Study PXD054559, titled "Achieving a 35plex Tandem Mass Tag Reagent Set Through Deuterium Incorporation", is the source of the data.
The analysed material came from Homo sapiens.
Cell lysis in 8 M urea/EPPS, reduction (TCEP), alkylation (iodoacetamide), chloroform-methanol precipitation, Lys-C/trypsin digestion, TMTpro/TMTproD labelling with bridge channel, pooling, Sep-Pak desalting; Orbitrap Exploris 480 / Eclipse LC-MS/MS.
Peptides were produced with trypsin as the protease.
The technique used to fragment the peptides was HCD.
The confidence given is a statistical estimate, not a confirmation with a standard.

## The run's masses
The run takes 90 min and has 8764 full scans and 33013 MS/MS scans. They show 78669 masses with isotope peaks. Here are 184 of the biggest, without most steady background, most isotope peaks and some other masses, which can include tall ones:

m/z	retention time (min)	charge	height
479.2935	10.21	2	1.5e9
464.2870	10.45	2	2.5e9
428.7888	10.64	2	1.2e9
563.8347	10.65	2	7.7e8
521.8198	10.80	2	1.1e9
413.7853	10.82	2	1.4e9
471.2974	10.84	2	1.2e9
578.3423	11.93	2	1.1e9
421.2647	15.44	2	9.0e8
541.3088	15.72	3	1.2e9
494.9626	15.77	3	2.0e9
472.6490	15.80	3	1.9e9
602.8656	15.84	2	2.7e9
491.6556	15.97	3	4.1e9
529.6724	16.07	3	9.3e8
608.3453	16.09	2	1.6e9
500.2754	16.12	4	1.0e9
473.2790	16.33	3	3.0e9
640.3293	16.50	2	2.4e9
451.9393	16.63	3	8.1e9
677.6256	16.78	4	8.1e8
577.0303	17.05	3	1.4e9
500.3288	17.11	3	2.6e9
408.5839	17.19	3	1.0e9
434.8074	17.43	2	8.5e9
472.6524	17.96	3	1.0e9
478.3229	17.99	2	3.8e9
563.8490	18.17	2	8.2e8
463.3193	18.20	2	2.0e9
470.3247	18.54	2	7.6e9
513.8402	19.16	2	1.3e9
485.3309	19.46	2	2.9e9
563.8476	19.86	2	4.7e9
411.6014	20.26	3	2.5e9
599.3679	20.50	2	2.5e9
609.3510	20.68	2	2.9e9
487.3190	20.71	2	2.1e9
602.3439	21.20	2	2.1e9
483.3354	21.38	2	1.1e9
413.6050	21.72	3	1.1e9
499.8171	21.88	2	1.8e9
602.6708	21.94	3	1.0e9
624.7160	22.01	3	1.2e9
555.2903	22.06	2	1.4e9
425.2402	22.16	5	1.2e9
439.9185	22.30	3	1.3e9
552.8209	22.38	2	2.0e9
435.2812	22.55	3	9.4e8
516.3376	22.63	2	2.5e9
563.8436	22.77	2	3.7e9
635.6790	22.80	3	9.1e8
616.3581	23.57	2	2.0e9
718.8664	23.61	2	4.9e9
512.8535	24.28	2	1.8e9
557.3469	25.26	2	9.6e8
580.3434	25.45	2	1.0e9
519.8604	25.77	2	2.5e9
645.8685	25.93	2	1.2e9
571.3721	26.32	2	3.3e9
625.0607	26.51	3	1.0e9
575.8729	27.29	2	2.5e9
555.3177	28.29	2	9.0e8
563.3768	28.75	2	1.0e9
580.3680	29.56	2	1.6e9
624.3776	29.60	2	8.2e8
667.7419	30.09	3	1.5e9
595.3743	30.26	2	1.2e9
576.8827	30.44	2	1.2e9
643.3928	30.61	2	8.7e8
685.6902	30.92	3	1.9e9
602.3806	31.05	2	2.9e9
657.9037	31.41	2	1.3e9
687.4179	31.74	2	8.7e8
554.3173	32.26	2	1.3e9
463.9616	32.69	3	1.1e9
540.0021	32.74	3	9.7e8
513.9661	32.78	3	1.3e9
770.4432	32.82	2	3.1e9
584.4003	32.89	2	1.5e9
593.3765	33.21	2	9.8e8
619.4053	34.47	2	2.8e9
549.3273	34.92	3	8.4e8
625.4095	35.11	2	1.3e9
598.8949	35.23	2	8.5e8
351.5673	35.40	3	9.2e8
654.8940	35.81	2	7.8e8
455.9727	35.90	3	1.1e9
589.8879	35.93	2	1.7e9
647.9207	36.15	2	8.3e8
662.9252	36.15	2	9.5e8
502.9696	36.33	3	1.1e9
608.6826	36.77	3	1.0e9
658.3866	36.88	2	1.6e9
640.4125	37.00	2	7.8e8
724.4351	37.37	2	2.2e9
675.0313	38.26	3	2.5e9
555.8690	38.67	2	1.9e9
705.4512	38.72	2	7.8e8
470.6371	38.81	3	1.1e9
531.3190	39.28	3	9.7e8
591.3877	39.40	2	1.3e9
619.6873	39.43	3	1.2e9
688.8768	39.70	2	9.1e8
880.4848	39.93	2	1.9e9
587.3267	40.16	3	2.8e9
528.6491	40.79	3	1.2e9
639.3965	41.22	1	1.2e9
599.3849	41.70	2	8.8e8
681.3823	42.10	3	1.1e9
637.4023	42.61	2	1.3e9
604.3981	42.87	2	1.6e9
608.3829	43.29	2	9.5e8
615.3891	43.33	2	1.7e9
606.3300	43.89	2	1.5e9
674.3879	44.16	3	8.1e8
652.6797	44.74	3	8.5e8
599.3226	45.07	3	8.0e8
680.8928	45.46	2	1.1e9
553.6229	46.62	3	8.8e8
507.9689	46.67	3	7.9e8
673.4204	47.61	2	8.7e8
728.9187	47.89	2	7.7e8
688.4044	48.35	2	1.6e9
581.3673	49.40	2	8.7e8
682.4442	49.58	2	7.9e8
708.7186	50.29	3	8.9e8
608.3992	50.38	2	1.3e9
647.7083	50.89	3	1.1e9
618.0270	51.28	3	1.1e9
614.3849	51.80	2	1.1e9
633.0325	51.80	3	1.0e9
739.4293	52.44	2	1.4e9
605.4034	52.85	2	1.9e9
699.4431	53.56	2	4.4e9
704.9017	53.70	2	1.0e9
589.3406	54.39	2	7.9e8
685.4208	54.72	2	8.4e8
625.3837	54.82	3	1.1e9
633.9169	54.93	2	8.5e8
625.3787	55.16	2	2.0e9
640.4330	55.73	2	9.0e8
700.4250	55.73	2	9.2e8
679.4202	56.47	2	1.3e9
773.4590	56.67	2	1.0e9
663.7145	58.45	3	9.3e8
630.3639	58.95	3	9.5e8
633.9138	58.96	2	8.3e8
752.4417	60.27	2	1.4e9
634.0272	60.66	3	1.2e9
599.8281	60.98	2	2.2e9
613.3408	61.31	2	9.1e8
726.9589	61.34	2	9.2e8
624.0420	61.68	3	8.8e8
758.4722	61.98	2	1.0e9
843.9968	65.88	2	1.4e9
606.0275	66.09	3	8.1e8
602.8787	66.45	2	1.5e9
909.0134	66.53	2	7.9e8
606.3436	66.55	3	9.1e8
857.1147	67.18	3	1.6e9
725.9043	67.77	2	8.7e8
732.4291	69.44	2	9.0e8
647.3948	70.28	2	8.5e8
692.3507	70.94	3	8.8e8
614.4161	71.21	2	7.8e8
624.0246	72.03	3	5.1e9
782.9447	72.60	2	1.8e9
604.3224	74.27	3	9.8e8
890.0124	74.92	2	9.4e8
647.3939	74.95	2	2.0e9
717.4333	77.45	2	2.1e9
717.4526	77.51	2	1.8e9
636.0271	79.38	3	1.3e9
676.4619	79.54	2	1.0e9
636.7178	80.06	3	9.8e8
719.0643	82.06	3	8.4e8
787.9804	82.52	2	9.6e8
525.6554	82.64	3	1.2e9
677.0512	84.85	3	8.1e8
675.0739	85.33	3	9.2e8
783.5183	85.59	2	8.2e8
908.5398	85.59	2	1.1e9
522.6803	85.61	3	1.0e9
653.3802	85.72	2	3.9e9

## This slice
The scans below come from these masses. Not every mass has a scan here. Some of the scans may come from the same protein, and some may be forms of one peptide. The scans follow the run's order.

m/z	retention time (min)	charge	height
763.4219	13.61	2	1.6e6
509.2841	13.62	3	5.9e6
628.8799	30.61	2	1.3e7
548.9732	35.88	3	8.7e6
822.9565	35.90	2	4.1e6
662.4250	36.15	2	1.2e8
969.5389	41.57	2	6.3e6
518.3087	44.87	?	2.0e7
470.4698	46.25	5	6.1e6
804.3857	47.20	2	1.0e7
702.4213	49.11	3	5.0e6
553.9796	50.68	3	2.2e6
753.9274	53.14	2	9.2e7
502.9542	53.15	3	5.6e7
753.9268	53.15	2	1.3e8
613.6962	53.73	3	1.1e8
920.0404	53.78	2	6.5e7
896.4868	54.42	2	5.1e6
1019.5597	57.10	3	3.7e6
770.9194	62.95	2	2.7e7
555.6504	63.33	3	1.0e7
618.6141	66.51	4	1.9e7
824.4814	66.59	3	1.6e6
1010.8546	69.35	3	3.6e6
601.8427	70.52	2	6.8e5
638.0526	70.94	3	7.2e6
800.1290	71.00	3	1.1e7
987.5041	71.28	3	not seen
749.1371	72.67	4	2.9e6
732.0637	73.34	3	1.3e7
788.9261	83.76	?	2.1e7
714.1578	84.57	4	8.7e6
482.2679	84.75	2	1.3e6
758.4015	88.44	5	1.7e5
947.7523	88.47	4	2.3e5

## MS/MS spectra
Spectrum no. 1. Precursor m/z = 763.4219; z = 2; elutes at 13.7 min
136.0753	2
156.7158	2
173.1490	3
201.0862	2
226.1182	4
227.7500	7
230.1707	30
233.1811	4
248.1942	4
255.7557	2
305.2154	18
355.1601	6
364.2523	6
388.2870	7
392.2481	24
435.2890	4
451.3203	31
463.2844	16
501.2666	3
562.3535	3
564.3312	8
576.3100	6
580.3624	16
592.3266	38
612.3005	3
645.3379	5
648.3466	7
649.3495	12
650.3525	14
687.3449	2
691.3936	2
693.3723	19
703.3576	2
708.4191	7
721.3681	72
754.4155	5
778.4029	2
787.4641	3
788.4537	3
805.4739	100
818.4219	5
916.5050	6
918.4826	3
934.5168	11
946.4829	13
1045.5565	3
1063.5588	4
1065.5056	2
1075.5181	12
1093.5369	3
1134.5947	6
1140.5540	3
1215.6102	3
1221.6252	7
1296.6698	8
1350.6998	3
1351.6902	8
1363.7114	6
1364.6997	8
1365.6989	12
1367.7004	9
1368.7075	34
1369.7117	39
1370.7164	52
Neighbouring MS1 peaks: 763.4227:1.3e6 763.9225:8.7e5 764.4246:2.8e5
Best hit: (tmtpro)-SAEEPQEK(tmtpro) (0.99)
From: Nuclear autoantigenic sperm protein (NASP, P49321)
Fragment matches: 201.0862 -> internal AE; 226.1182 -> internal PQ; 305.2154 -> whole tag; 355.1601 -> internal EPQ; 364.2523 -> a1; 392.2481 -> b1; 435.2890 -> a2; 451.3203 -> y1; 463.2844 -> b2; 562.3535 -> y2-18; 564.3312 -> a3; 580.3624 -> y2; 592.3266 -> b3; 691.3936 -> y3-17; 693.3723 -> a4; 703.3576 -> b4-18; 708.4191 -> y3; 721.3681 -> b4; 754.4155 -> precursor-18^2; 787.4641 -> y4-18; 788.4537 -> y4-17; 805.4739 -> y4; 818.4219 -> b5; 916.5050 -> y5-18; 918.4826 -> a6; 934.5168 -> y5; 946.4829 -> b6; 1045.5565 -> y6-18; 1063.5588 -> y6; 1075.5181 -> b7; 1134.5947 -> y7

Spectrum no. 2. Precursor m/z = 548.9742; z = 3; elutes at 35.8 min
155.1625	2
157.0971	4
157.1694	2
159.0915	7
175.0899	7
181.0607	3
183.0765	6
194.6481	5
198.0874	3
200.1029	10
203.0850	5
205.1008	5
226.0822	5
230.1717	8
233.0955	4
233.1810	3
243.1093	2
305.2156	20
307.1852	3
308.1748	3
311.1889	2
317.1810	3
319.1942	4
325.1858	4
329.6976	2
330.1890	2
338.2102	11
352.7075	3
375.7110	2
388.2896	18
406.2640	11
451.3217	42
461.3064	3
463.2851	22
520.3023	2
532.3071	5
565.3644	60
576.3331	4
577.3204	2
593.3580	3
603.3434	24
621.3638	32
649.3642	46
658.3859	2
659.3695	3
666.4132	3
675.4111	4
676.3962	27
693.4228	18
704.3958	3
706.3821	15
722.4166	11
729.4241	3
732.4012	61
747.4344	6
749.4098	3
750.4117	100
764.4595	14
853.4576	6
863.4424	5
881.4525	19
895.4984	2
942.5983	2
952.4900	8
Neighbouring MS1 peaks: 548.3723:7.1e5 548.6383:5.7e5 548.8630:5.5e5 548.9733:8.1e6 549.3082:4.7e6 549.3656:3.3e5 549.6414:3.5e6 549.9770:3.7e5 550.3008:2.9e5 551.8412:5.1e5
Best hit: (tmtpro)-TGWTMAQNK(tmtpro) (0.99)
From: KAT8 regulatory NSL complex subunit 3 (KANSL3, Q9P2N6)
Fragment matches: 159.0915 -> Imm-W; 175.0899 -> internal MA-28; 200.1029 -> internal AQ; 203.0850 -> internal MA; 205.1008 -> internal TM-28; 233.0955 -> internal TM; 243.1093 -> internal QN; 305.2156 -> whole tag; 406.2640 -> b1; 451.3217 -> y1; 463.2851 -> b2; 565.3644 -> y2; 621.3638 -> a3; 649.3642 -> b3; 675.4111 -> y3-18; 676.3962 -> y3-17; 693.4228 -> y3; 722.4166 -> a4; 732.4012 -> b4-18; 747.4344 -> y4-17; 750.4117 -> b4; 764.4595 -> y4; 853.4576 -> a5; 863.4424 -> b5-18; 881.4525 -> b5; 895.4984 -> y5; 952.4900 -> b6

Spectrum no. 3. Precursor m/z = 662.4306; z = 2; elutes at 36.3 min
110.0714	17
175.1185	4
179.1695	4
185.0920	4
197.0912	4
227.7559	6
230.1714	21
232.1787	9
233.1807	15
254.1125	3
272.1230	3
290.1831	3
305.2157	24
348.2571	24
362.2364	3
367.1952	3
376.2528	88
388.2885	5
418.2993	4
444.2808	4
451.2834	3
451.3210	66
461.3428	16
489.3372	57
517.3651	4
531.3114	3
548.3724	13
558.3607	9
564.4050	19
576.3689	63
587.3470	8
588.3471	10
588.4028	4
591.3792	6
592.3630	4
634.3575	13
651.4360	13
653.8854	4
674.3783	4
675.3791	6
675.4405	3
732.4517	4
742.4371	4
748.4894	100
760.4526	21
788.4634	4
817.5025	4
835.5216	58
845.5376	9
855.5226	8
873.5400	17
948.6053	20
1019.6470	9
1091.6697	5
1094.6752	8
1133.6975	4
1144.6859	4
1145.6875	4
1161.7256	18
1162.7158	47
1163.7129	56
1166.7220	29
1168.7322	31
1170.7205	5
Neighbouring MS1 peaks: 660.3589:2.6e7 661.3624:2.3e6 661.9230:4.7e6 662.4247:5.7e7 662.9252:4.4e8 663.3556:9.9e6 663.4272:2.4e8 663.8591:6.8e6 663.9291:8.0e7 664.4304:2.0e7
Best hit: (tmtpro)-ALSPSLK(tmtpro) (0.85) or (tmtpro)-AISPSIK(tmtpro) (0.10)
Leucine and isoleucine cannot be told apart here.
From: Probable helicase senataxin (SETX, Q7Z333) (or a close relative)
Fragment matches, assuming the first: 185.0920 -> internal SP; 254.1125 -> internal SPS-18; 272.1230 -> internal SPS; 305.2157 -> whole tag; 348.2571 -> a1; 376.2528 -> b1; 451.3210 -> y1; 461.3428 -> a2; 489.3372 -> b2; 548.3724 -> a3; 558.3607 -> b3-18; 564.4050 -> y2; 576.3689 -> b3; 651.4360 -> y3; 742.4371 -> b5-18; 748.4894 -> y4; 760.4526 -> b5; 835.5216 -> y5; 845.5376 -> a6; 855.5226 -> b6-18; 873.5400 -> b6; 948.6053 -> y6

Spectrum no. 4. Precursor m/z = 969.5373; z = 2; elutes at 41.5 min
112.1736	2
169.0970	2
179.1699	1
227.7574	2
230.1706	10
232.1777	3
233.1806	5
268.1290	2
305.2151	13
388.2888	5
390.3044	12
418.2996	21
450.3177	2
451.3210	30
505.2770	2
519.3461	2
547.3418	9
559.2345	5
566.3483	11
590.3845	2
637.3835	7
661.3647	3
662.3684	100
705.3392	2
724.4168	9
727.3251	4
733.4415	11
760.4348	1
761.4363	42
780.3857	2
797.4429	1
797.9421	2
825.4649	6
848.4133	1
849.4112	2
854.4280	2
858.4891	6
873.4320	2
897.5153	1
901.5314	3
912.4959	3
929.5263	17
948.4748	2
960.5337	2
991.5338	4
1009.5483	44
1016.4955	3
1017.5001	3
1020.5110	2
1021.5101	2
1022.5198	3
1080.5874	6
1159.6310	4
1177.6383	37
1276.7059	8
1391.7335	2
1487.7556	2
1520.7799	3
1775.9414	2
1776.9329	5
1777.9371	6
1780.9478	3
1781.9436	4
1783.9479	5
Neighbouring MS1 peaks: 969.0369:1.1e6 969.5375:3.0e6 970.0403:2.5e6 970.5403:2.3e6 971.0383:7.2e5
Best hit: (tmtpro)-IEDVPAPSTSADK(tmtpro) (0.99)
From: Nuclear autoantigenic sperm protein (NASP, P49321)
Fragment matches: 169.0970 -> internal PA; 305.2151 -> whole tag; 390.3044 -> a1; 418.2996 -> b1; 451.3210 -> y1; 505.2770 -> y7^2; 519.3461 -> a2; 547.3418 -> b2; 559.2345 -> internal PSTSAD; 566.3483 -> y2; 637.3835 -> y3; 662.3684 -> b3; 724.4168 -> y4; 733.4415 -> a4; 761.4363 -> b4; 825.4649 -> y5; 858.4891 -> b5; 901.5314 -> a6; 912.4959 -> y6; 929.5263 -> b6; 960.5337 -> precursor-18^2; 991.5338 -> y7-18; 1009.5483 -> y7; 1080.5874 -> y8; 1159.6310 -> y9-18; 1177.6383 -> y9; 1276.7059 -> y10; 1391.7335 -> y11; 1487.7556 -> b12; 1520.7799 -> y12

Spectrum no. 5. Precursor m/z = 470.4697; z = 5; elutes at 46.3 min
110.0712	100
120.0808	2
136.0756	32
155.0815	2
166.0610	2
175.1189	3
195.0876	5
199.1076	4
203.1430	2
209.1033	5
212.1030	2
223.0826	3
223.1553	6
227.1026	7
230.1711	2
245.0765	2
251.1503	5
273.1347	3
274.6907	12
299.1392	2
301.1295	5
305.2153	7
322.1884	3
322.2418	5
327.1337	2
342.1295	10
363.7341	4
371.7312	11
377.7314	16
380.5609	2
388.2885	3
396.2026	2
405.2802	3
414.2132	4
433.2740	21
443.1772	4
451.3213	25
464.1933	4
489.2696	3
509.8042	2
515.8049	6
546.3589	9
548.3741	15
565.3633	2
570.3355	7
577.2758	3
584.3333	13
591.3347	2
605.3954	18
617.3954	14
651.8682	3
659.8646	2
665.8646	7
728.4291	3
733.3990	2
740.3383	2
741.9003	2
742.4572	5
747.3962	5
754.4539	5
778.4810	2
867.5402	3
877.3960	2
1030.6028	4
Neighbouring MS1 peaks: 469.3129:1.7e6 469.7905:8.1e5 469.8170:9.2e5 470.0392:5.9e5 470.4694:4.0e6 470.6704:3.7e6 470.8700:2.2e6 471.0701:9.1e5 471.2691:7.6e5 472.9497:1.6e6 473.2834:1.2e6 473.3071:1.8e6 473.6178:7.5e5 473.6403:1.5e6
Best hit: (tmtpro)-QLAHIYHYYIHGPK(tmtpro) (0.99)
From: Structural maintenance of chromosomes flexible hinge domain-containing protein 1 (SMCHD1, A6NHR9)
Fragment matches: 110.0712 -> Imm-H; 136.0756 -> Imm-Y; 155.0815 -> internal GP; 195.0876 -> internal HG; 209.1033 -> internal AH; 223.1553 -> internal HI-28; 251.1503 -> internal HI; 273.1347 -> internal YH-28; 274.6907 -> y2^2; 299.1392 -> internal YY-28; 301.1295 -> internal YH; 305.2153 -> whole tag; 322.1884 -> internal LAH; 327.1337 -> internal YY; 371.7312 -> y4^2; 377.7314 -> b4^2; 405.2802 -> a1; 414.2132 -> internal HIY; 433.2740 -> b1; 451.3213 -> y1; 464.1933 -> internal YHY; 509.8042 -> y6^2; 515.8049 -> b6^2; 546.3589 -> b2; 548.3741 -> y2; 577.2758 -> internal IYHY; 584.3333 -> b7^2; 591.3347 -> y7^2; 605.3954 -> y3; 617.3954 -> b3; 659.8646 -> y8^2; 665.8646 -> b8^2; 742.4572 -> y4; 747.3962 -> b9^2; 754.4539 -> b4; 867.5402 -> b5; 1030.6028 -> b6

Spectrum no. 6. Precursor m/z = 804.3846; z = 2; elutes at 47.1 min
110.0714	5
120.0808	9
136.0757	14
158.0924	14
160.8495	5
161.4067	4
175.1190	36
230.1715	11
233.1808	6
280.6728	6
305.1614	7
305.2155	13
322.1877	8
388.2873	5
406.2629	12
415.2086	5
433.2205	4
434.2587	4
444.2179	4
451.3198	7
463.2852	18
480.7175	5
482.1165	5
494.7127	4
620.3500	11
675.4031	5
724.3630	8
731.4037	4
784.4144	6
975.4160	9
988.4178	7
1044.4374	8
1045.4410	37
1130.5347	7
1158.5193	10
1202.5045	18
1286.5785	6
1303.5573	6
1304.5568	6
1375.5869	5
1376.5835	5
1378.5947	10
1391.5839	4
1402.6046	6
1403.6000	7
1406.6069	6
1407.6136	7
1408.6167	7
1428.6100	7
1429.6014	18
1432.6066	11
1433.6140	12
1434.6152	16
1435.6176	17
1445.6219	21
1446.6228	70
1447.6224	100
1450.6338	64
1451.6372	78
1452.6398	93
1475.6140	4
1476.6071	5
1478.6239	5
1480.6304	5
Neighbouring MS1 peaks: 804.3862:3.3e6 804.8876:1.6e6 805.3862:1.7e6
Best hit: unknown

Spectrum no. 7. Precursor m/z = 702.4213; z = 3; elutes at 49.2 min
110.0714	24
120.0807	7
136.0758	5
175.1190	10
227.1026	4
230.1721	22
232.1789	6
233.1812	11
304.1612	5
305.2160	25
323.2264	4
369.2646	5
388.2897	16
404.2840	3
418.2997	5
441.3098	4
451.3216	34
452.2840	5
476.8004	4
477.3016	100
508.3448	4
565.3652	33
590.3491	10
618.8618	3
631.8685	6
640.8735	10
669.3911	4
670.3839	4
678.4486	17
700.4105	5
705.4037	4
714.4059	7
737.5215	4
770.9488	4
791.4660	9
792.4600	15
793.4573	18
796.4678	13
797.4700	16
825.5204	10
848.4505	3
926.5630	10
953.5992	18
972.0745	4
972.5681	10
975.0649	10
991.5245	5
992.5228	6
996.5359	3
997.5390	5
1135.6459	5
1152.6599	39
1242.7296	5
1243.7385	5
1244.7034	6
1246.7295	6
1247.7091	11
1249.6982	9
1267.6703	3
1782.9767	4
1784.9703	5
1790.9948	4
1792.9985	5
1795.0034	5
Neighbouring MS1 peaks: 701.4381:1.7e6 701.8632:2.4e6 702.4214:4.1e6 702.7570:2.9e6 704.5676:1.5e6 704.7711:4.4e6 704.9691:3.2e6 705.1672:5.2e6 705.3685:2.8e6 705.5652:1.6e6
Best hit: (tmtpro)-K(tmtpro)TDPETFLNK(tmtpro) (0.99)
From: EF-hand calcium-binding domain-containing protein 7 (EFCAB7, A8K855)
Fragment matches: 120.0807 -> Imm-F; 227.1026 -> internal PE; 305.2160 -> whole tag; 369.2646 -> b1^2; 451.3216 -> y1; 477.3016 -> b3^2; 565.3652 -> y2; 590.3491 -> b5^2; 631.8685 -> b6-18^2; 640.8735 -> b6^2; 678.4486 -> y3; 705.4037 -> b7-18^2; 714.4059 -> b7^2; 737.5215 -> b1; 770.9488 -> b8^2; 825.5204 -> y4; 926.5630 -> y5; 953.5992 -> b3; 1135.6459 -> y7-17; 1152.6599 -> y7; 1249.6982 -> y8-18

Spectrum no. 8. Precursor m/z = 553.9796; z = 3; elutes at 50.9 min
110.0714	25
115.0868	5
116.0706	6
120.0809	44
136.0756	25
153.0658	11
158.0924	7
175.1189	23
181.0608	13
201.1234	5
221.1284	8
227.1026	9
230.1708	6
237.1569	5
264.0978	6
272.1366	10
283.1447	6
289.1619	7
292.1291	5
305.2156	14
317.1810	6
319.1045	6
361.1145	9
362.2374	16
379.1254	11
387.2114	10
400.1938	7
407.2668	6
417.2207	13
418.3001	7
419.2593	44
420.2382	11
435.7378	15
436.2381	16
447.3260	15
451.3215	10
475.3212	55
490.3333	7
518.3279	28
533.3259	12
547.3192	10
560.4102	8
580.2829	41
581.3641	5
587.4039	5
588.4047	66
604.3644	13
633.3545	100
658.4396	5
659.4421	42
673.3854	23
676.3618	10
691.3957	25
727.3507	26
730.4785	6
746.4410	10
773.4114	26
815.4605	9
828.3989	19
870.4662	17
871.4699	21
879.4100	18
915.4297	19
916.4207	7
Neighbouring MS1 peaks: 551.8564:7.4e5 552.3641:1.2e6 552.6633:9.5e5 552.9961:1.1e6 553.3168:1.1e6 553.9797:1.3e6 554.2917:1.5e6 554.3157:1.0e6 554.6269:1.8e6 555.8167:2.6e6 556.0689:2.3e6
Best hit: (tmtpro)-DLASVPPELTASR (0.99)
From: Segment polarity protein dishevelled homolog DVL-3 (DVL3, Q92997)
Fragment matches: 158.0924 -> y1-17; 175.1189 -> y1; 305.2156 -> whole tag; 387.2114 -> y7^2; 420.2382 -> b1; 435.7378 -> y8^2; 436.2381 -> y8^2+i; 533.3259 -> b2; 547.3192 -> y5; 604.3644 -> b3; 673.3854 -> b4-18; 676.3618 -> y6; 691.3957 -> b4; 773.4114 -> y7; 870.4662 -> y8

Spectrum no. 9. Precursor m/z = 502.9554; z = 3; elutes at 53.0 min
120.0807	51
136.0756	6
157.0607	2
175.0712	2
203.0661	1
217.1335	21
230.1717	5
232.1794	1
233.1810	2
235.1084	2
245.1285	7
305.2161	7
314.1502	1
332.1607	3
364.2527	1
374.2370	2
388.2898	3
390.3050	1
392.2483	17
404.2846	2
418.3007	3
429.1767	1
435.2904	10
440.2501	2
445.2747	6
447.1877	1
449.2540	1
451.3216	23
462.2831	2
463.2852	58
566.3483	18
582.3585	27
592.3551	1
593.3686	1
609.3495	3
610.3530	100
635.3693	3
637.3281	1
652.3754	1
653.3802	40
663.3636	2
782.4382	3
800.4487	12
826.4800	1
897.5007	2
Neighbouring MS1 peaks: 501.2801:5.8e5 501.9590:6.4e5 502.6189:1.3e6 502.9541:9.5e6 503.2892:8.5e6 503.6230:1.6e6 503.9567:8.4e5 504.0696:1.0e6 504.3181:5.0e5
Best hit: (tmtpro)-SAFPFSDK(tmtpro) (0.99)
From: Clathrin interactor 1 (CLINT1, Q14677)
Fragment matches: 120.0807 -> Imm-F; 175.0712 -> internal SD-28; 203.0661 -> internal SD; 217.1335 -> internal FP-28; 235.1084 -> internal FS; 245.1285 -> internal FP; 305.2161 -> whole tag; 314.1502 -> internal PFS-18; 332.1607 -> internal PFS; 364.2527 -> a1; 392.2483 -> b1; 435.2904 -> a2; 440.2501 -> y5-18^2; 445.2747 -> b2-18; 447.1877 -> internal PFSD; 449.2540 -> y5^2; 451.3216 -> y1; 463.2852 -> b2; 566.3483 -> y2; 582.3585 -> a3; 610.3530 -> b3; 635.3693 -> y3-18; 653.3802 -> y3; 782.4382 -> y4-18; 800.4487 -> y4; 897.5007 -> y5

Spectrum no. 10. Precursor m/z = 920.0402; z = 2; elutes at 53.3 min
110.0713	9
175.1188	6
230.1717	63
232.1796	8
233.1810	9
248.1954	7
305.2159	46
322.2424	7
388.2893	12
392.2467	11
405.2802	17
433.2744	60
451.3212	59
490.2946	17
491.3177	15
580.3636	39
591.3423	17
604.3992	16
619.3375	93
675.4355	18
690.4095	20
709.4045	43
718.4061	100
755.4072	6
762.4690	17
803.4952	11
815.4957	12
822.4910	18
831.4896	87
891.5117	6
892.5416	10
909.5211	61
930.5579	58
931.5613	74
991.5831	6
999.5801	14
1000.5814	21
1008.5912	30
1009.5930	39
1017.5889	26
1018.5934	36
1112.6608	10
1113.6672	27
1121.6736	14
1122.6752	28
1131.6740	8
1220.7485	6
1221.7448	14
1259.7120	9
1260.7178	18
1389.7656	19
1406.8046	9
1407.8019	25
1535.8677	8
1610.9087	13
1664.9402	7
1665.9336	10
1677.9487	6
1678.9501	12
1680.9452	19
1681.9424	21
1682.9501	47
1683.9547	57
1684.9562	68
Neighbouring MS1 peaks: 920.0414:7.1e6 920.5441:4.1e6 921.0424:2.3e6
Best hit: (tmtpro)-QGEVIVSIEEK(tmtpro) (0.99)
From: Nuclear autoantigenic sperm protein (NASP, P49321)
Fragment matches: 305.2159 -> whole tag; 405.2802 -> a1; 433.2744 -> b1; 451.3212 -> y1; 490.2946 -> b2; 580.3636 -> y2; 591.3423 -> a3; 619.3375 -> b3; 690.4095 -> a4; 709.4045 -> y3; 718.4061 -> b4; 803.4952 -> a5; 822.4910 -> y4; 831.4896 -> b5; 891.5117 -> y5-18; 909.5211 -> y5; 930.5579 -> b6; 999.5801 -> b7-18; 1008.5912 -> y6; 1017.5889 -> b7; 1112.6608 -> b8-18; 1121.6736 -> y7; 1220.7485 -> y8; 1259.7120 -> b9; 1406.8046 -> y10

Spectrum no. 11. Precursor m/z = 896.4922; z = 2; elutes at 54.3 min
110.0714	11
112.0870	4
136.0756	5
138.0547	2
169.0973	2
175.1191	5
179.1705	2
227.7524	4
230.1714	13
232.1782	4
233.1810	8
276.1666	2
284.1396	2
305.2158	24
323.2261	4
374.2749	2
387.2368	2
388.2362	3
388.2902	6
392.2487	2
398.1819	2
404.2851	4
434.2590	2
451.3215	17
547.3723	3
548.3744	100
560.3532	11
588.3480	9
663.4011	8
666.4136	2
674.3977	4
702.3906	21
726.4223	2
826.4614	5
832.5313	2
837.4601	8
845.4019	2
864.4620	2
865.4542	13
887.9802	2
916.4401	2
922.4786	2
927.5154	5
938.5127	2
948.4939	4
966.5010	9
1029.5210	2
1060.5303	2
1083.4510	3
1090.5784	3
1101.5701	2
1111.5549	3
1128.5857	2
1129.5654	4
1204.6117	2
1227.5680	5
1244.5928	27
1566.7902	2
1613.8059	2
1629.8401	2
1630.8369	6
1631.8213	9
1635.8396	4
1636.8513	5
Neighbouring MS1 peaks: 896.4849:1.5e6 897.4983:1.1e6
Best hit: (tmtpro)-PWNYTYDPK(tmtpro) (0.90)
From: Glycogenin-1 (GYG1, P46976)
Fragment matches: 136.0756 -> Imm-Y; 305.2158 -> whole tag; 374.2749 -> a1; 451.3215 -> y1; 548.3744 -> y2; 560.3532 -> a2; 588.3480 -> b2; 663.4011 -> y3; 674.3977 -> a3; 702.3906 -> b3; 826.4614 -> y4; 837.4601 -> a4; 865.4542 -> b4; 927.5154 -> y5; 938.5127 -> a5; 948.4939 -> b5-18; 966.5010 -> b5; 1090.5784 -> y6; 1101.5701 -> a6; 1111.5549 -> b6-18; 1129.5654 -> b6; 1204.6117 -> y7; 1227.5680 -> b7-17; 1244.5928 -> b7

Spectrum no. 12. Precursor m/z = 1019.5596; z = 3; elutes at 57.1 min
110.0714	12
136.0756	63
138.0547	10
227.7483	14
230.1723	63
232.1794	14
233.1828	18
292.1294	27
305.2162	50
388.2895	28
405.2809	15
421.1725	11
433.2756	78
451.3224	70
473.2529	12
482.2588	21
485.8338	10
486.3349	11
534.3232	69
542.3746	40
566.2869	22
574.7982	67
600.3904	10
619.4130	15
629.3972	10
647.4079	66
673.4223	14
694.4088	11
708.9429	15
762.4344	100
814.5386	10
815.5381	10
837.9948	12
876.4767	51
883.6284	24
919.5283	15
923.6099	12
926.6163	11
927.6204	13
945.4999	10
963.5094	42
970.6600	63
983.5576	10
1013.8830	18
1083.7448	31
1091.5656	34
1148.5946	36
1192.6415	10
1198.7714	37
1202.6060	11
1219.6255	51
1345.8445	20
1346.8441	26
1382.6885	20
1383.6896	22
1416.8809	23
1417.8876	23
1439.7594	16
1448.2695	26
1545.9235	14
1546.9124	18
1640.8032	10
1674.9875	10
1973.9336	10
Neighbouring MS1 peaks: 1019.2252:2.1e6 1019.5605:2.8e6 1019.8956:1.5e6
Best hit: (tmtpro)-QTIDNSQGAYQEAFDISK(tmtpro)K(tmtpro) at M+1 (0.85)
From: 14-3-3 protein theta (YWHAQ, P27348)
Fragment matches: 136.0756 -> Imm-Y; 292.1294 -> internal YQ; 305.2162 -> whole tag; 405.2809 -> a1; 421.1725 -> internal YQE; 433.2756 -> b1; 451.3224 -> y1; 485.8338 -> y3^2; 486.3349 -> y3^2+i; 534.3232 -> b2; 542.3746 -> y4^2; 619.4130 -> a3; 629.3972 -> b3-18; 647.4079 -> b3; 673.4223 -> y6^2; 708.9429 -> y7^2; 762.4344 -> b4; 876.4767 -> b5; 883.6284 -> y2; 945.4999 -> b6-18; 963.5094 -> b6; 970.6600 -> y3; 1083.7448 -> y4; 1091.5656 -> b7; 1148.5946 -> b8; 1198.7714 -> y5; 1202.6060 -> b9-17; 1219.6255 -> b9; 1345.8445 -> y6; 1346.8441 -> y6+i; 1382.6885 -> b10; 1383.6896 -> b10+i; 1416.8809 -> y7; 1417.8876 -> y7+i; 1545.9235 -> y8

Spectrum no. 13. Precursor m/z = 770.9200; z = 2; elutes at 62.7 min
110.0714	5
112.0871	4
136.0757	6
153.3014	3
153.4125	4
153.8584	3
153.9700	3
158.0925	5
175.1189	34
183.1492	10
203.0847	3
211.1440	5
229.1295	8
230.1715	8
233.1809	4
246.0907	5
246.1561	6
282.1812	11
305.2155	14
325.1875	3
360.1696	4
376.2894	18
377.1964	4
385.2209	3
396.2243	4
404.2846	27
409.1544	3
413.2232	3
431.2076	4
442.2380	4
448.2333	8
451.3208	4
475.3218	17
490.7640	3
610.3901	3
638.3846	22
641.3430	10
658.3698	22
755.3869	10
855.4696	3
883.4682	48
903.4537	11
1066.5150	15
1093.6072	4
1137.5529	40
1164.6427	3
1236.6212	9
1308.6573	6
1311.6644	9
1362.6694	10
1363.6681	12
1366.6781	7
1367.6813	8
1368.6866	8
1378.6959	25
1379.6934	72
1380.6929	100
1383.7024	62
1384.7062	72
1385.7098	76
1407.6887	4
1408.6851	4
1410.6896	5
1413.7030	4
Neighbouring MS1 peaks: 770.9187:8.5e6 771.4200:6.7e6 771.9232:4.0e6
Best hit: (tmtpro)-VAYMNPIAMAR (0.99)
From: Protein FAM133A (FAM133A, Q8N9E0) (or a close relative)
Fragment matches: 112.0871 -> Imm-R-17; 136.0757 -> Imm-Y; 158.0925 -> y1-17; 175.1189 -> y1; 229.1295 -> y2-17; 246.1561 -> y2; 282.1812 -> internal PIA; 305.2155 -> whole tag; 325.1875 -> internal NPI; 360.1696 -> y3-17; 376.2894 -> a1; 377.1964 -> y3; 396.2243 -> internal NPIA; 404.2846 -> b1; 409.1544 -> internal YMN; 413.2232 -> internal PIAM; 431.2076 -> y4-17; 448.2333 -> y4; 475.3218 -> b2; 610.3901 -> a3; 638.3846 -> b3; 641.3430 -> y6-17; 658.3698 -> y6; 755.3869 -> y7-17; 855.4696 -> a5; 883.4682 -> b5; 903.4537 -> y8; 1066.5150 -> y9; 1093.6072 -> b7; 1137.5529 -> y10; 1164.6427 -> b8

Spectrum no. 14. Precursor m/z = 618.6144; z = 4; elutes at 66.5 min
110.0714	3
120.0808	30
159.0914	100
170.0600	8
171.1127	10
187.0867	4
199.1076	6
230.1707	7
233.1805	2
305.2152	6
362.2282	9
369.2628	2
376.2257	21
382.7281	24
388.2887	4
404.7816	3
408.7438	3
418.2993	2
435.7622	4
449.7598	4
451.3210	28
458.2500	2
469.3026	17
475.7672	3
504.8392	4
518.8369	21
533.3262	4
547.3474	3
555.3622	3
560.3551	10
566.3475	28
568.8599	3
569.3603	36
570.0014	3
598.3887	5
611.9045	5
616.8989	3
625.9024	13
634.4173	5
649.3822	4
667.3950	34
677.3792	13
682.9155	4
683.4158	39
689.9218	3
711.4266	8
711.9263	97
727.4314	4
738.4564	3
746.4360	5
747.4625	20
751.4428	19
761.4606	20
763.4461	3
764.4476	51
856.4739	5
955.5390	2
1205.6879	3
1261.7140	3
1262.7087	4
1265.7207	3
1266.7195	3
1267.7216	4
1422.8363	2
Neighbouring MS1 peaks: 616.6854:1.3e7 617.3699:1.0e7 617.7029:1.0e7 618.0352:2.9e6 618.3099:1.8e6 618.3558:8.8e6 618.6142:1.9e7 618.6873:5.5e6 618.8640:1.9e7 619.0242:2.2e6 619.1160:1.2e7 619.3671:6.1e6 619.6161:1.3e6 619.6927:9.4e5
Best hit: (tmtpro)-K(tmtpro)AEVTLDGVWPTDK(tmtpro) (0.99)
From: Nuclear pore complex protein Nup98-Nup96 (NUP98, P52948)
Fragment matches: 159.0914 -> Imm-W; 171.1127 -> internal PT-28; 199.1076 -> internal PT; 305.2152 -> whole tag; 369.2628 -> b1^2; 382.7281 -> y4^2; 404.7816 -> b2^2; 451.3210 -> y1; 469.3026 -> b3^2; 475.7672 -> y5^2; 518.8369 -> b4^2; 560.3551 -> b5-18^2; 566.3475 -> y2; 569.3603 -> b5^2; 616.8989 -> b6-18^2; 625.9024 -> b6^2; 649.3822 -> y3-18; 667.3950 -> y3; 683.4158 -> b7^2; 711.9263 -> b8^2; 746.4360 -> y4-18; 761.4606 -> b9^2; 764.4476 -> y4; 1422.8363 -> b8

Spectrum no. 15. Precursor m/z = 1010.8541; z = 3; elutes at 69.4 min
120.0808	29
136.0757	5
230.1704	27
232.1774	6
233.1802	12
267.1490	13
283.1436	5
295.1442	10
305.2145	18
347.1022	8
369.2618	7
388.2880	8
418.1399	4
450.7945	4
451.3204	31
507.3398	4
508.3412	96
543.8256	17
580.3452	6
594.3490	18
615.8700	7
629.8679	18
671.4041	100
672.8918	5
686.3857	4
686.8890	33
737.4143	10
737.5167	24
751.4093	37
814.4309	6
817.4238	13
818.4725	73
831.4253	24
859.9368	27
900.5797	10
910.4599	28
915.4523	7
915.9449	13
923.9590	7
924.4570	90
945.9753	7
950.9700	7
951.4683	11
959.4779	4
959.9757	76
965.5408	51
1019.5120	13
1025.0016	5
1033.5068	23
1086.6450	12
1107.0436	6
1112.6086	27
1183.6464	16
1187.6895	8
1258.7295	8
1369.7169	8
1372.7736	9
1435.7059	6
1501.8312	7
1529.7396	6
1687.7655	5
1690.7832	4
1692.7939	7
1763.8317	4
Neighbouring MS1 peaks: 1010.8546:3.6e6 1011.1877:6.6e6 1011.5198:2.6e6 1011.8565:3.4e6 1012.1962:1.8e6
Best hit: (tmtpro)-K(tmtpro)YGETANEC(cam)GEAFFFYGK(tmtpro) (0.99)
From: Nuclear autoantigenic sperm protein (NASP, P49321)
Fragment matches: 120.0808 -> Imm-F; 136.0757 -> Imm-Y; 267.1490 -> internal FF-28; 295.1442 -> internal FF; 305.2145 -> whole tag; 347.1022 -> internal EC(cam)G; 369.2618 -> b1^2; 418.1399 -> internal C(cam)GEA; 450.7945 -> b2^2; 451.3204 -> y1; 508.3412 -> y2; 543.8256 -> b4^2; 594.3490 -> b5^2; 629.8679 -> b6^2; 671.4041 -> y3; 686.8890 -> b7^2; 737.5167 -> b1; 751.4093 -> b8^2; 818.4725 -> y4; 831.4253 -> b9^2; 859.9368 -> b10^2; 900.5797 -> b2; 915.4523 -> b11-18^2; 915.9449 -> b11-17^2; 924.4570 -> b11^2; 950.9700 -> b12-18^2; 951.4683 -> b12-17^2; 959.9757 -> b12^2; 965.5408 -> y5; 1025.0016 -> b13-17^2; 1033.5068 -> b13^2; 1086.6450 -> b4; 1107.0436 -> b14^2; 1112.6086 -> y6; 1183.6464 -> y7; 1187.6895 -> b5; 1258.7295 -> b6; 1369.7169 -> y9; 1372.7736 -> b7; 1529.7396 -> y10

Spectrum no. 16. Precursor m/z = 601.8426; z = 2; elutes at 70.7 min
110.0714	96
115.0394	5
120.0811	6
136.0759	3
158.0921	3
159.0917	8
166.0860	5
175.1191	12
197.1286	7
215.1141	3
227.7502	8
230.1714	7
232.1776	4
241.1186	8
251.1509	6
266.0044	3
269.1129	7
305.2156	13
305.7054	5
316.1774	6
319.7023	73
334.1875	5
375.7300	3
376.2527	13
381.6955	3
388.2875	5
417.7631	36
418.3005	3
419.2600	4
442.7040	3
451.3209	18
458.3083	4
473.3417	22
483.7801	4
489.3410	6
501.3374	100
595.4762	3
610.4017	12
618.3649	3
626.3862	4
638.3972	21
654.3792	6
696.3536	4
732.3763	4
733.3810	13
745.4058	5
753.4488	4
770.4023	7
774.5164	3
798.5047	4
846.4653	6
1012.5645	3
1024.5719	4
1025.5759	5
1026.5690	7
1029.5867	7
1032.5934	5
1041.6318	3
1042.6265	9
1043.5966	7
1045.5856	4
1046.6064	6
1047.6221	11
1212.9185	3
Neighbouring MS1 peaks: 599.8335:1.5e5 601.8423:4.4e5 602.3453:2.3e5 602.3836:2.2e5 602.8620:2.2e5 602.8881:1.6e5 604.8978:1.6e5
Best hit: not identified

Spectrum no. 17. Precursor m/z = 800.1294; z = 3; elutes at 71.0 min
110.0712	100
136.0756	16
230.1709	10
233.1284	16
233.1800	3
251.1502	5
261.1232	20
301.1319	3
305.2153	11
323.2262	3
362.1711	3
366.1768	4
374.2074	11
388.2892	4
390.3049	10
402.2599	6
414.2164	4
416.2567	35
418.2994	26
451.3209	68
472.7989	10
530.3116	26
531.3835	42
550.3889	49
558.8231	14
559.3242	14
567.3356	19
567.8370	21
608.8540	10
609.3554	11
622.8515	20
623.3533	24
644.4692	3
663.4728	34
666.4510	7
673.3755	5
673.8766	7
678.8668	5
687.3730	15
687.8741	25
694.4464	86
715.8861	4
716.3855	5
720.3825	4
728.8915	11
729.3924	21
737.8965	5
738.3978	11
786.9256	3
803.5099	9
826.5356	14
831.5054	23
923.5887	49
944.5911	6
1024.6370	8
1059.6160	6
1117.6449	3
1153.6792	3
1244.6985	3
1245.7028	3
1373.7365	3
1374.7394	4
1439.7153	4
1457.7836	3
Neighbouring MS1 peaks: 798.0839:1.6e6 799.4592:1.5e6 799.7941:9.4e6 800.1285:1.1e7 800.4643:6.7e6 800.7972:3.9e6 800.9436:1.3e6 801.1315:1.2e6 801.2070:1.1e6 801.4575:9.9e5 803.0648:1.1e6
Best hit: (tmtpro)-IIYHLDGQETPYLVK(tmtpro) at M+1 (0.90)
From: Segment polarity protein dishevelled homolog DVL-3 (DVL3, Q92997)
Fragment matches: 110.0712 -> Imm-H; 136.0756 -> Imm-Y; 233.1284 -> internal PY-28; 251.1502 -> internal HL; 261.1232 -> internal PY; 301.1319 -> internal YH; 305.2153 -> whole tag; 362.1711 -> internal TPY; 366.1768 -> internal HLD; 374.2074 -> internal PYL; 390.3049 -> a1; 414.2164 -> internal IYH; 416.2567 -> b4^2; 418.2994 -> b1; 451.3209 -> y1; 472.7989 -> b5^2; 530.3116 -> b6^2; 531.3835 -> b2; 550.3889 -> y2; 558.8231 -> b7^2; 559.3242 -> b7^2+i; 622.8515 -> b8^2; 623.3533 -> b8^2+i; 663.4728 -> y3; 666.4510 -> a3; 678.8668 -> b9-17^2; 687.3730 -> b9^2; 687.8741 -> b9^2+i; 694.4464 -> b3; 728.8915 -> b10-18^2; 729.3924 -> b10-18^2+i; 737.8965 -> b10^2; 738.3978 -> b10^2+i; 803.5099 -> a4; 826.5356 -> y4; 831.5054 -> b4; 923.5887 -> y5; 944.5911 -> b5; 1024.6370 -> y6; 1059.6160 -> b6; 1153.6792 -> y7; 1244.6985 -> b8; 1245.7028 -> b8+i; 1373.7365 -> b9; 1374.7394 -> b9+i

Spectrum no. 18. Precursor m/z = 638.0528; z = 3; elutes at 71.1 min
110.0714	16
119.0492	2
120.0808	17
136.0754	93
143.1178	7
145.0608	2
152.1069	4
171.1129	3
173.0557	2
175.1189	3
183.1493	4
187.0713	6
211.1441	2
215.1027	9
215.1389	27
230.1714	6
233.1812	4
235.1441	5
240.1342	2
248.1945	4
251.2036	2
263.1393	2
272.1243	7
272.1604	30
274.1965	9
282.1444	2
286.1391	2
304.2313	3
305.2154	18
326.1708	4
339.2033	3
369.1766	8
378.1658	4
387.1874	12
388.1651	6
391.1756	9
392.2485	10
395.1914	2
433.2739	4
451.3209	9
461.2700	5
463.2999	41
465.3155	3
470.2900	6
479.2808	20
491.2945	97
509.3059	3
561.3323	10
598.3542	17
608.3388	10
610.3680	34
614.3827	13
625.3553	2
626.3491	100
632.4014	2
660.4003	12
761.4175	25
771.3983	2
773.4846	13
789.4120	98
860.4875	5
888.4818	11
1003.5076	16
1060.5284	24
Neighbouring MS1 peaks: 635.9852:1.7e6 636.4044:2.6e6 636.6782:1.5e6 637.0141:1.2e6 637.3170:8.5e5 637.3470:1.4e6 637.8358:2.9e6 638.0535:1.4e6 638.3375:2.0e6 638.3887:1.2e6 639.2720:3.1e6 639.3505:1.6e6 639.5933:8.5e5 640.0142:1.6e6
Best hit: (tmtpro)-QQVLPLDSIYK(tmtpro) (0.98)
From: Structural maintenance of chromosomes flexible hinge domain-containing protein 1 (SMCHD1, A6NHR9)
Fragment matches: 136.0754 -> Imm-Y; 305.2154 -> whole tag; 433.2739 -> b1; 451.3209 -> y1; 561.3323 -> b2; 614.3827 -> y2; 632.4014 -> a3; 660.4003 -> b3; 773.4846 -> b4

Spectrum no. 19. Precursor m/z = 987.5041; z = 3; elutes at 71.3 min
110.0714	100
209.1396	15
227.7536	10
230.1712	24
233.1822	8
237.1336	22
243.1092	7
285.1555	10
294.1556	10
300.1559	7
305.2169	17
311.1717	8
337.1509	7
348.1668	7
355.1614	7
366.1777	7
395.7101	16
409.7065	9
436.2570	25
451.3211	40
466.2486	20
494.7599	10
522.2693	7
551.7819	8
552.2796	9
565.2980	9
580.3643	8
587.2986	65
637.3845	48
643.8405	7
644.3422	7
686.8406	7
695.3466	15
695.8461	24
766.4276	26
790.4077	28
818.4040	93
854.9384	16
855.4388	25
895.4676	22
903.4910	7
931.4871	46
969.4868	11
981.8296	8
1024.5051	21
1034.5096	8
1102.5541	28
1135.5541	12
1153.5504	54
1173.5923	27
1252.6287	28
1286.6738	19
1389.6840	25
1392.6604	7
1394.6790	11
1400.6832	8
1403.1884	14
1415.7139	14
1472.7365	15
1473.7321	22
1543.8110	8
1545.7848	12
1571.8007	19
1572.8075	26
Best hit: (tmtpro)-MEN(-nh3)GVLGNALEGVHVEEEEGEK(tmtpro) (0.70)
From: Nuclear autoantigenic sperm protein (NASP, P49321), if the peptide is right
Fragment matches: 110.0714 -> Imm-H; 209.1396 -> internal VH-28; 237.1336 -> internal VH; 243.1092 -> internal GNA; 285.1555 -> internal LGN; 294.1556 -> internal GVH; 300.1559 -> internal LEG; 305.2169 -> whole tag; 348.1668 -> internal HVE-18; 366.1777 -> internal HVE; 436.2570 -> b1; 451.3211 -> y1; 565.2980 -> b2; 580.3643 -> y2; 637.3845 -> y3; 686.8406 -> y9-17^2; 695.3466 -> y9^2; 695.8461 -> y9^2+i; 766.4276 -> y4; 790.4077 -> a5; 818.4040 -> b5; 854.9384 -> b14^2; 855.4388 -> b14^2+i; 895.4676 -> y5; 903.4910 -> a6; 931.4871 -> b6; 981.8296 -> precursor-17^3; 1024.5051 -> y6; 1102.5541 -> b8; 1135.5541 -> y7-18; 1153.5504 -> y7; 1173.5923 -> b9; 1252.6287 -> y8; 1286.6738 -> b10; 1389.6840 -> y9; 1415.7139 -> b11; 1472.7365 -> b12; 1473.7321 -> b12+i; 1543.8110 -> a13; 1545.7848 -> y11; 1571.8007 -> b13; 1572.8075 -> b13+i

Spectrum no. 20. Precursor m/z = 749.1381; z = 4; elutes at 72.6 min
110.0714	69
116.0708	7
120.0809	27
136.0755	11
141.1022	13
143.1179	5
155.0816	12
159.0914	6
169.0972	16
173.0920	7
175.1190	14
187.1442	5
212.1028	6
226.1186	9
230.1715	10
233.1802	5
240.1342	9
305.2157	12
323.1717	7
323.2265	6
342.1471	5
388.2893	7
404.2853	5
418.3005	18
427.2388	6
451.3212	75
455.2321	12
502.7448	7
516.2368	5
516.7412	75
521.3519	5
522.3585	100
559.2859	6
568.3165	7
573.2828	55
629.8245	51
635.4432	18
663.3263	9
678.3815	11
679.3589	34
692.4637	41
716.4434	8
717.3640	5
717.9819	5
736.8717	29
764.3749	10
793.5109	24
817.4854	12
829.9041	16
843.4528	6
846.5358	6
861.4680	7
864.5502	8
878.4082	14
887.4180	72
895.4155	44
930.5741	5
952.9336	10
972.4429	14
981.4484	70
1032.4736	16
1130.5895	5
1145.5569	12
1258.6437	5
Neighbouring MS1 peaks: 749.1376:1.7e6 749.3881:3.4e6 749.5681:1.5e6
Best hit: (tmtpro)-GADDTMHILVDGEDMGPAATGIAK(tmtpro) (0.99)
From: Neuralized-like protein 4 (NEURL4, Q96JN8)
Fragment matches: 110.0714 -> Imm-H; 141.1022 -> internal PA-28; 155.0816 -> internal GP; 169.0972 -> internal PA; 173.0920 -> internal AT; 226.1186 -> internal GPA; 240.1342 -> internal PAA; 305.2157 -> whole tag; 451.3212 -> y1; 516.7412 -> b7^2; 522.3585 -> y2; 573.2828 -> b8^2; 629.8245 -> b9^2; 635.4432 -> y3; 663.3263 -> b4; 679.3589 -> b10^2; 692.4637 -> y4; 736.8717 -> b11^2; 764.3749 -> b5; 793.5109 -> y5; 829.9041 -> b13^2; 846.5358 -> y6-18; 864.5502 -> y6; 878.4082 -> b14-18^2; 887.4180 -> b14^2; 895.4155 -> b6; 952.9336 -> b15^2; 972.4429 -> b16-18^2; 981.4484 -> b16^2; 1032.4736 -> b7; 1145.5569 -> b8; 1258.6437 -> b9

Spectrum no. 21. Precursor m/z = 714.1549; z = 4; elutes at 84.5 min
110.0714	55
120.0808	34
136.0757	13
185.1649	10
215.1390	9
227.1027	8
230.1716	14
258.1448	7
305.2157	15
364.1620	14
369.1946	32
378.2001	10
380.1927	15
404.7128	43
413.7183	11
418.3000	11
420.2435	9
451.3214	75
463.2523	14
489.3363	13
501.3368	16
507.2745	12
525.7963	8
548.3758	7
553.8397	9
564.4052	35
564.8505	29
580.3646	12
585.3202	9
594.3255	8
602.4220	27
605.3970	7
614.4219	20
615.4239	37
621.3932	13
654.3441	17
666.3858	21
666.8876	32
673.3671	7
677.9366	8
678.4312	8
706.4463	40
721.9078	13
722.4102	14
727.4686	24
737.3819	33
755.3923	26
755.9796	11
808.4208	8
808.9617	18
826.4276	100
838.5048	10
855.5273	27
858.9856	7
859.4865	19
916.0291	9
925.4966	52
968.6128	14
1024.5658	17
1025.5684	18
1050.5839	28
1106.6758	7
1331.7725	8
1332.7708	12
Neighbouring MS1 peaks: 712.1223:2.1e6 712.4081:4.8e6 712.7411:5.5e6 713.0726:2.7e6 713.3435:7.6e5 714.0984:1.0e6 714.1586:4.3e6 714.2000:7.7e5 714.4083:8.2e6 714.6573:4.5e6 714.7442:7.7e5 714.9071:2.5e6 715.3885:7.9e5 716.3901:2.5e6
Best hit: (tmtpro)-DSFTAVVITGVQPEHIQYLK(tmtpro) (0.99)
From: Structural maintenance of chromosomes flexible hinge domain-containing protein 1 (SMCHD1, A6NHR9)
Fragment matches: 110.0714 -> Imm-H; 120.0808 -> Imm-F; 136.0757 -> Imm-Y; 215.1390 -> internal IT; 227.1027 -> internal PE; 258.1448 -> internal TGV; 305.2157 -> whole tag; 364.1620 -> internal PEH; 380.1927 -> internal EHI; 420.2435 -> b1; 451.3214 -> y1; 507.2745 -> b2; 564.4052 -> y2; 654.3441 -> b3; 666.3858 -> y8^2; 666.8876 -> y8^2+i; 721.9078 -> y9-17^2; 722.4102 -> y9-17^2+i; 727.4686 -> y3; 737.3819 -> b4-18; 755.3923 -> b4; 808.4208 -> b5-18; 826.4276 -> b5; 838.5048 -> y4-17; 855.5273 -> y4; 858.9856 -> y12^2; 925.4966 -> b6; 968.6128 -> y5; 1024.5658 -> b7; 1025.5684 -> b7+i; 1331.7725 -> y8; 1332.7708 -> y8+i

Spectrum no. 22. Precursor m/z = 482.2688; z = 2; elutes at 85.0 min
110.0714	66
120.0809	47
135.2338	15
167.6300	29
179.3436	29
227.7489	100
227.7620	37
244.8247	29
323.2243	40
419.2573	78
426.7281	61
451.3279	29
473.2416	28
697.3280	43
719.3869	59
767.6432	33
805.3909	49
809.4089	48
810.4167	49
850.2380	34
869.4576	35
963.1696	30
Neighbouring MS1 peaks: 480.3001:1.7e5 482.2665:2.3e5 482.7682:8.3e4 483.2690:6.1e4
Best hit: none found

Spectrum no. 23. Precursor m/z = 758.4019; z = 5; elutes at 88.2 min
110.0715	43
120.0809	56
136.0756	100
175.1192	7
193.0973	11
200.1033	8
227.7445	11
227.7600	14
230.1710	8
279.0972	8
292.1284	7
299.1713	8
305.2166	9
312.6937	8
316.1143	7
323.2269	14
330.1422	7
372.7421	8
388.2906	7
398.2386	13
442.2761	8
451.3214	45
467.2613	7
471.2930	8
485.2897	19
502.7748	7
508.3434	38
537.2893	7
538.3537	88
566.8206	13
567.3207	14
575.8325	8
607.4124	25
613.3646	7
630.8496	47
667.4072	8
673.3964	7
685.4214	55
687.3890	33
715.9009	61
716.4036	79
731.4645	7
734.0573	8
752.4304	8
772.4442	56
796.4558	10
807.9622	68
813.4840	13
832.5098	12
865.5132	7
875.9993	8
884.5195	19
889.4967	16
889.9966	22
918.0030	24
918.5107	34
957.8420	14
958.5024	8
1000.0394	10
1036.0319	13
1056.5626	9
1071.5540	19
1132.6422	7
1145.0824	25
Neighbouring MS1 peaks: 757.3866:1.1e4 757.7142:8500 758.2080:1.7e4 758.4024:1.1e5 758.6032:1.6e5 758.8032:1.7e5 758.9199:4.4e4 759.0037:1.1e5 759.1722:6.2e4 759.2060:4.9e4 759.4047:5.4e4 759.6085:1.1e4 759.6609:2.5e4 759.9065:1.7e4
Best hit: (tmtpro)-LLAETHYQLGLAYGYNSQYDEAVAQFSK(tmtpro) (0.90)
From: Nuclear autoantigenic sperm protein (NASP, P49321)
Fragment matches: 110.0715 -> Imm-H; 120.0809 -> Imm-F; 136.0756 -> Imm-Y; 200.1033 -> internal AQ; 279.0972 -> internal YD; 292.1284 -> internal YQ; 299.1713 -> internal QLG; 305.2166 -> whole tag; 316.1143 -> internal DEA; 330.1422 -> internal NSQ; 398.2386 -> y4-18^2; 451.3214 -> y1; 485.2897 -> b6^2; 538.3537 -> y2; 566.8206 -> b7^2; 567.3207 -> b7^2+i; 630.8496 -> b8^2; 667.4072 -> y3-18; 685.4214 -> y3; 687.3890 -> b9^2; 715.9009 -> b10^2; 716.4036 -> b10^2+i; 731.4645 -> b4; 772.4442 -> b11^2; 796.4558 -> y4-17; 807.9622 -> b12^2; 813.4840 -> y4; 832.5098 -> b5; 884.5195 -> y5; 889.4967 -> b13^2; 889.9966 -> b13^2+i; 918.0030 -> b14^2; 918.5107 -> b14^2+i; 1056.5626 -> b16^2; 1132.6422 -> b7

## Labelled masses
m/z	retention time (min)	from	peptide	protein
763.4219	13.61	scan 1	(tmtpro)-SAEEPQEK(tmtpro)	NASP
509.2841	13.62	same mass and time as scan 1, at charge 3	(tmtpro)-SAEEPQEK(tmtpro)	NASP
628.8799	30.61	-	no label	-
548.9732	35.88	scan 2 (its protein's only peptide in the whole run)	(tmtpro)-TGWTMAQNK(tmtpro)	KANSL3 (rests on one peptide)
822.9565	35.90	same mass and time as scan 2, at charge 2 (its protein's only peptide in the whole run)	(tmtpro)-TGWTMAQNK(tmtpro)	KANSL3 (rests on one peptide)
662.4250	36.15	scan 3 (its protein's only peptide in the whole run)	(tmtpro)-ALSPSLK(tmtpro)	SETX (or a close relative) (rests on one peptide)
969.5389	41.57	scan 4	(tmtpro)-IEDVPAPSTSADK(tmtpro)	NASP
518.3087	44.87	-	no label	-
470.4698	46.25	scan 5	(tmtpro)-QLAHIYHYYIHGPK(tmtpro)	SMCHD1
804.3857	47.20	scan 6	no label	-
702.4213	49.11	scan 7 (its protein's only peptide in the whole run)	(tmtpro)-K(tmtpro)TDPETFLNK(tmtpro)	EFCAB7 (rests on one peptide)
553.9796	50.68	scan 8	(tmtpro)-DLASVPPELTASR	DVL3
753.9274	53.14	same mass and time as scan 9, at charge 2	(tmtpro)-SAFPFSDK(tmtpro)	CLINT1
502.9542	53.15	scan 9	(tmtpro)-SAFPFSDK(tmtpro)	CLINT1
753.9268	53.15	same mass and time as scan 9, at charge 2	(tmtpro)-SAFPFSDK(tmtpro)	CLINT1
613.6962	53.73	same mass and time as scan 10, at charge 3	(tmtpro)-QGEVIVSIEEK(tmtpro)	NASP
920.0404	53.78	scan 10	(tmtpro)-QGEVIVSIEEK(tmtpro)	NASP
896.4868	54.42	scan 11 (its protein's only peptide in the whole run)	(tmtpro)-PWNYTYDPK(tmtpro)	GYG1 (rests on one peptide)
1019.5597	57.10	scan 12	(tmtpro)-QTIDNSQGAYQEAFDISK(tmtpro)K(tmtpro) at M+1	YWHAQ
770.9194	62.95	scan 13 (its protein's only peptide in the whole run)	(tmtpro)-VAYMNPIAMAR	FAM133A (or a close relative) (rests on one peptide)
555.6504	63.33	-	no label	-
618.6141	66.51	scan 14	(tmtpro)-K(tmtpro)AEVTLDGVWPTDK(tmtpro)	NUP98
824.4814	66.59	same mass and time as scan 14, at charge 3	(tmtpro)-K(tmtpro)AEVTLDGVWPTDK(tmtpro)	NUP98
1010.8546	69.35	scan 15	(tmtpro)-K(tmtpro)YGETANEC(cam)GEAFFFYGK(tmtpro)	NASP
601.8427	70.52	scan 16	no label	-
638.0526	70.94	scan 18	(tmtpro)-QQVLPLDSIYK(tmtpro)	SMCHD1
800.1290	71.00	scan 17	(tmtpro)-IIYHLDGQETPYLVK(tmtpro) at M+1	DVL3
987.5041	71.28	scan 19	(tmtpro)-MEN(-nh3)GVLGNALEGVHVEEEEGEK(tmtpro) (uncertain)	NASP, if the peptide is right
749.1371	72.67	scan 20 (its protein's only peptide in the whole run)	(tmtpro)-GADDTMHILVDGEDMGPAATGIAK(tmtpro)	NEURL4 (rests on one peptide)
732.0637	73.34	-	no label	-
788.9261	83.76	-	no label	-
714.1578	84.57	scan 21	(tmtpro)-DSFTAVVITGVQPEHIQYLK(tmtpro)	SMCHD1
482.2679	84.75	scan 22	no label	-
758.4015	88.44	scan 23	(tmtpro)-LLAETHYQLGLAYGYNSQYDEAVAQFSK(tmtpro)	NASP
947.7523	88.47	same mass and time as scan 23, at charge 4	(tmtpro)-LLAETHYQLGLAYGYNSQYDEAVAQFSK(tmtpro)	NASP

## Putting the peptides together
- Scans 1, 4, 10, 15 and 23: 5 peptides of Nuclear autoantigenic sperm protein (NASP, P49321). These scans cover residues 21-33, 76-93, 191-198, 263-273 and 582-609 of its 788 residues. Scan 19 may belong here too.
- Scans 5, 18 and 21: 3 peptides of Structural maintenance of chromosomes flexible hinge domain-containing protein 1 (SMCHD1, A6NHR9). These scans cover residues 317-336, 345-358 and 1771-1781 of its 2005 residues.
- Scans 8 and 17: 2 peptides of Segment polarity protein dishevelled homolog DVL-3 (DVL3, Q92997). These scans cover residues 6-20 and 686-698 of its 716 residues.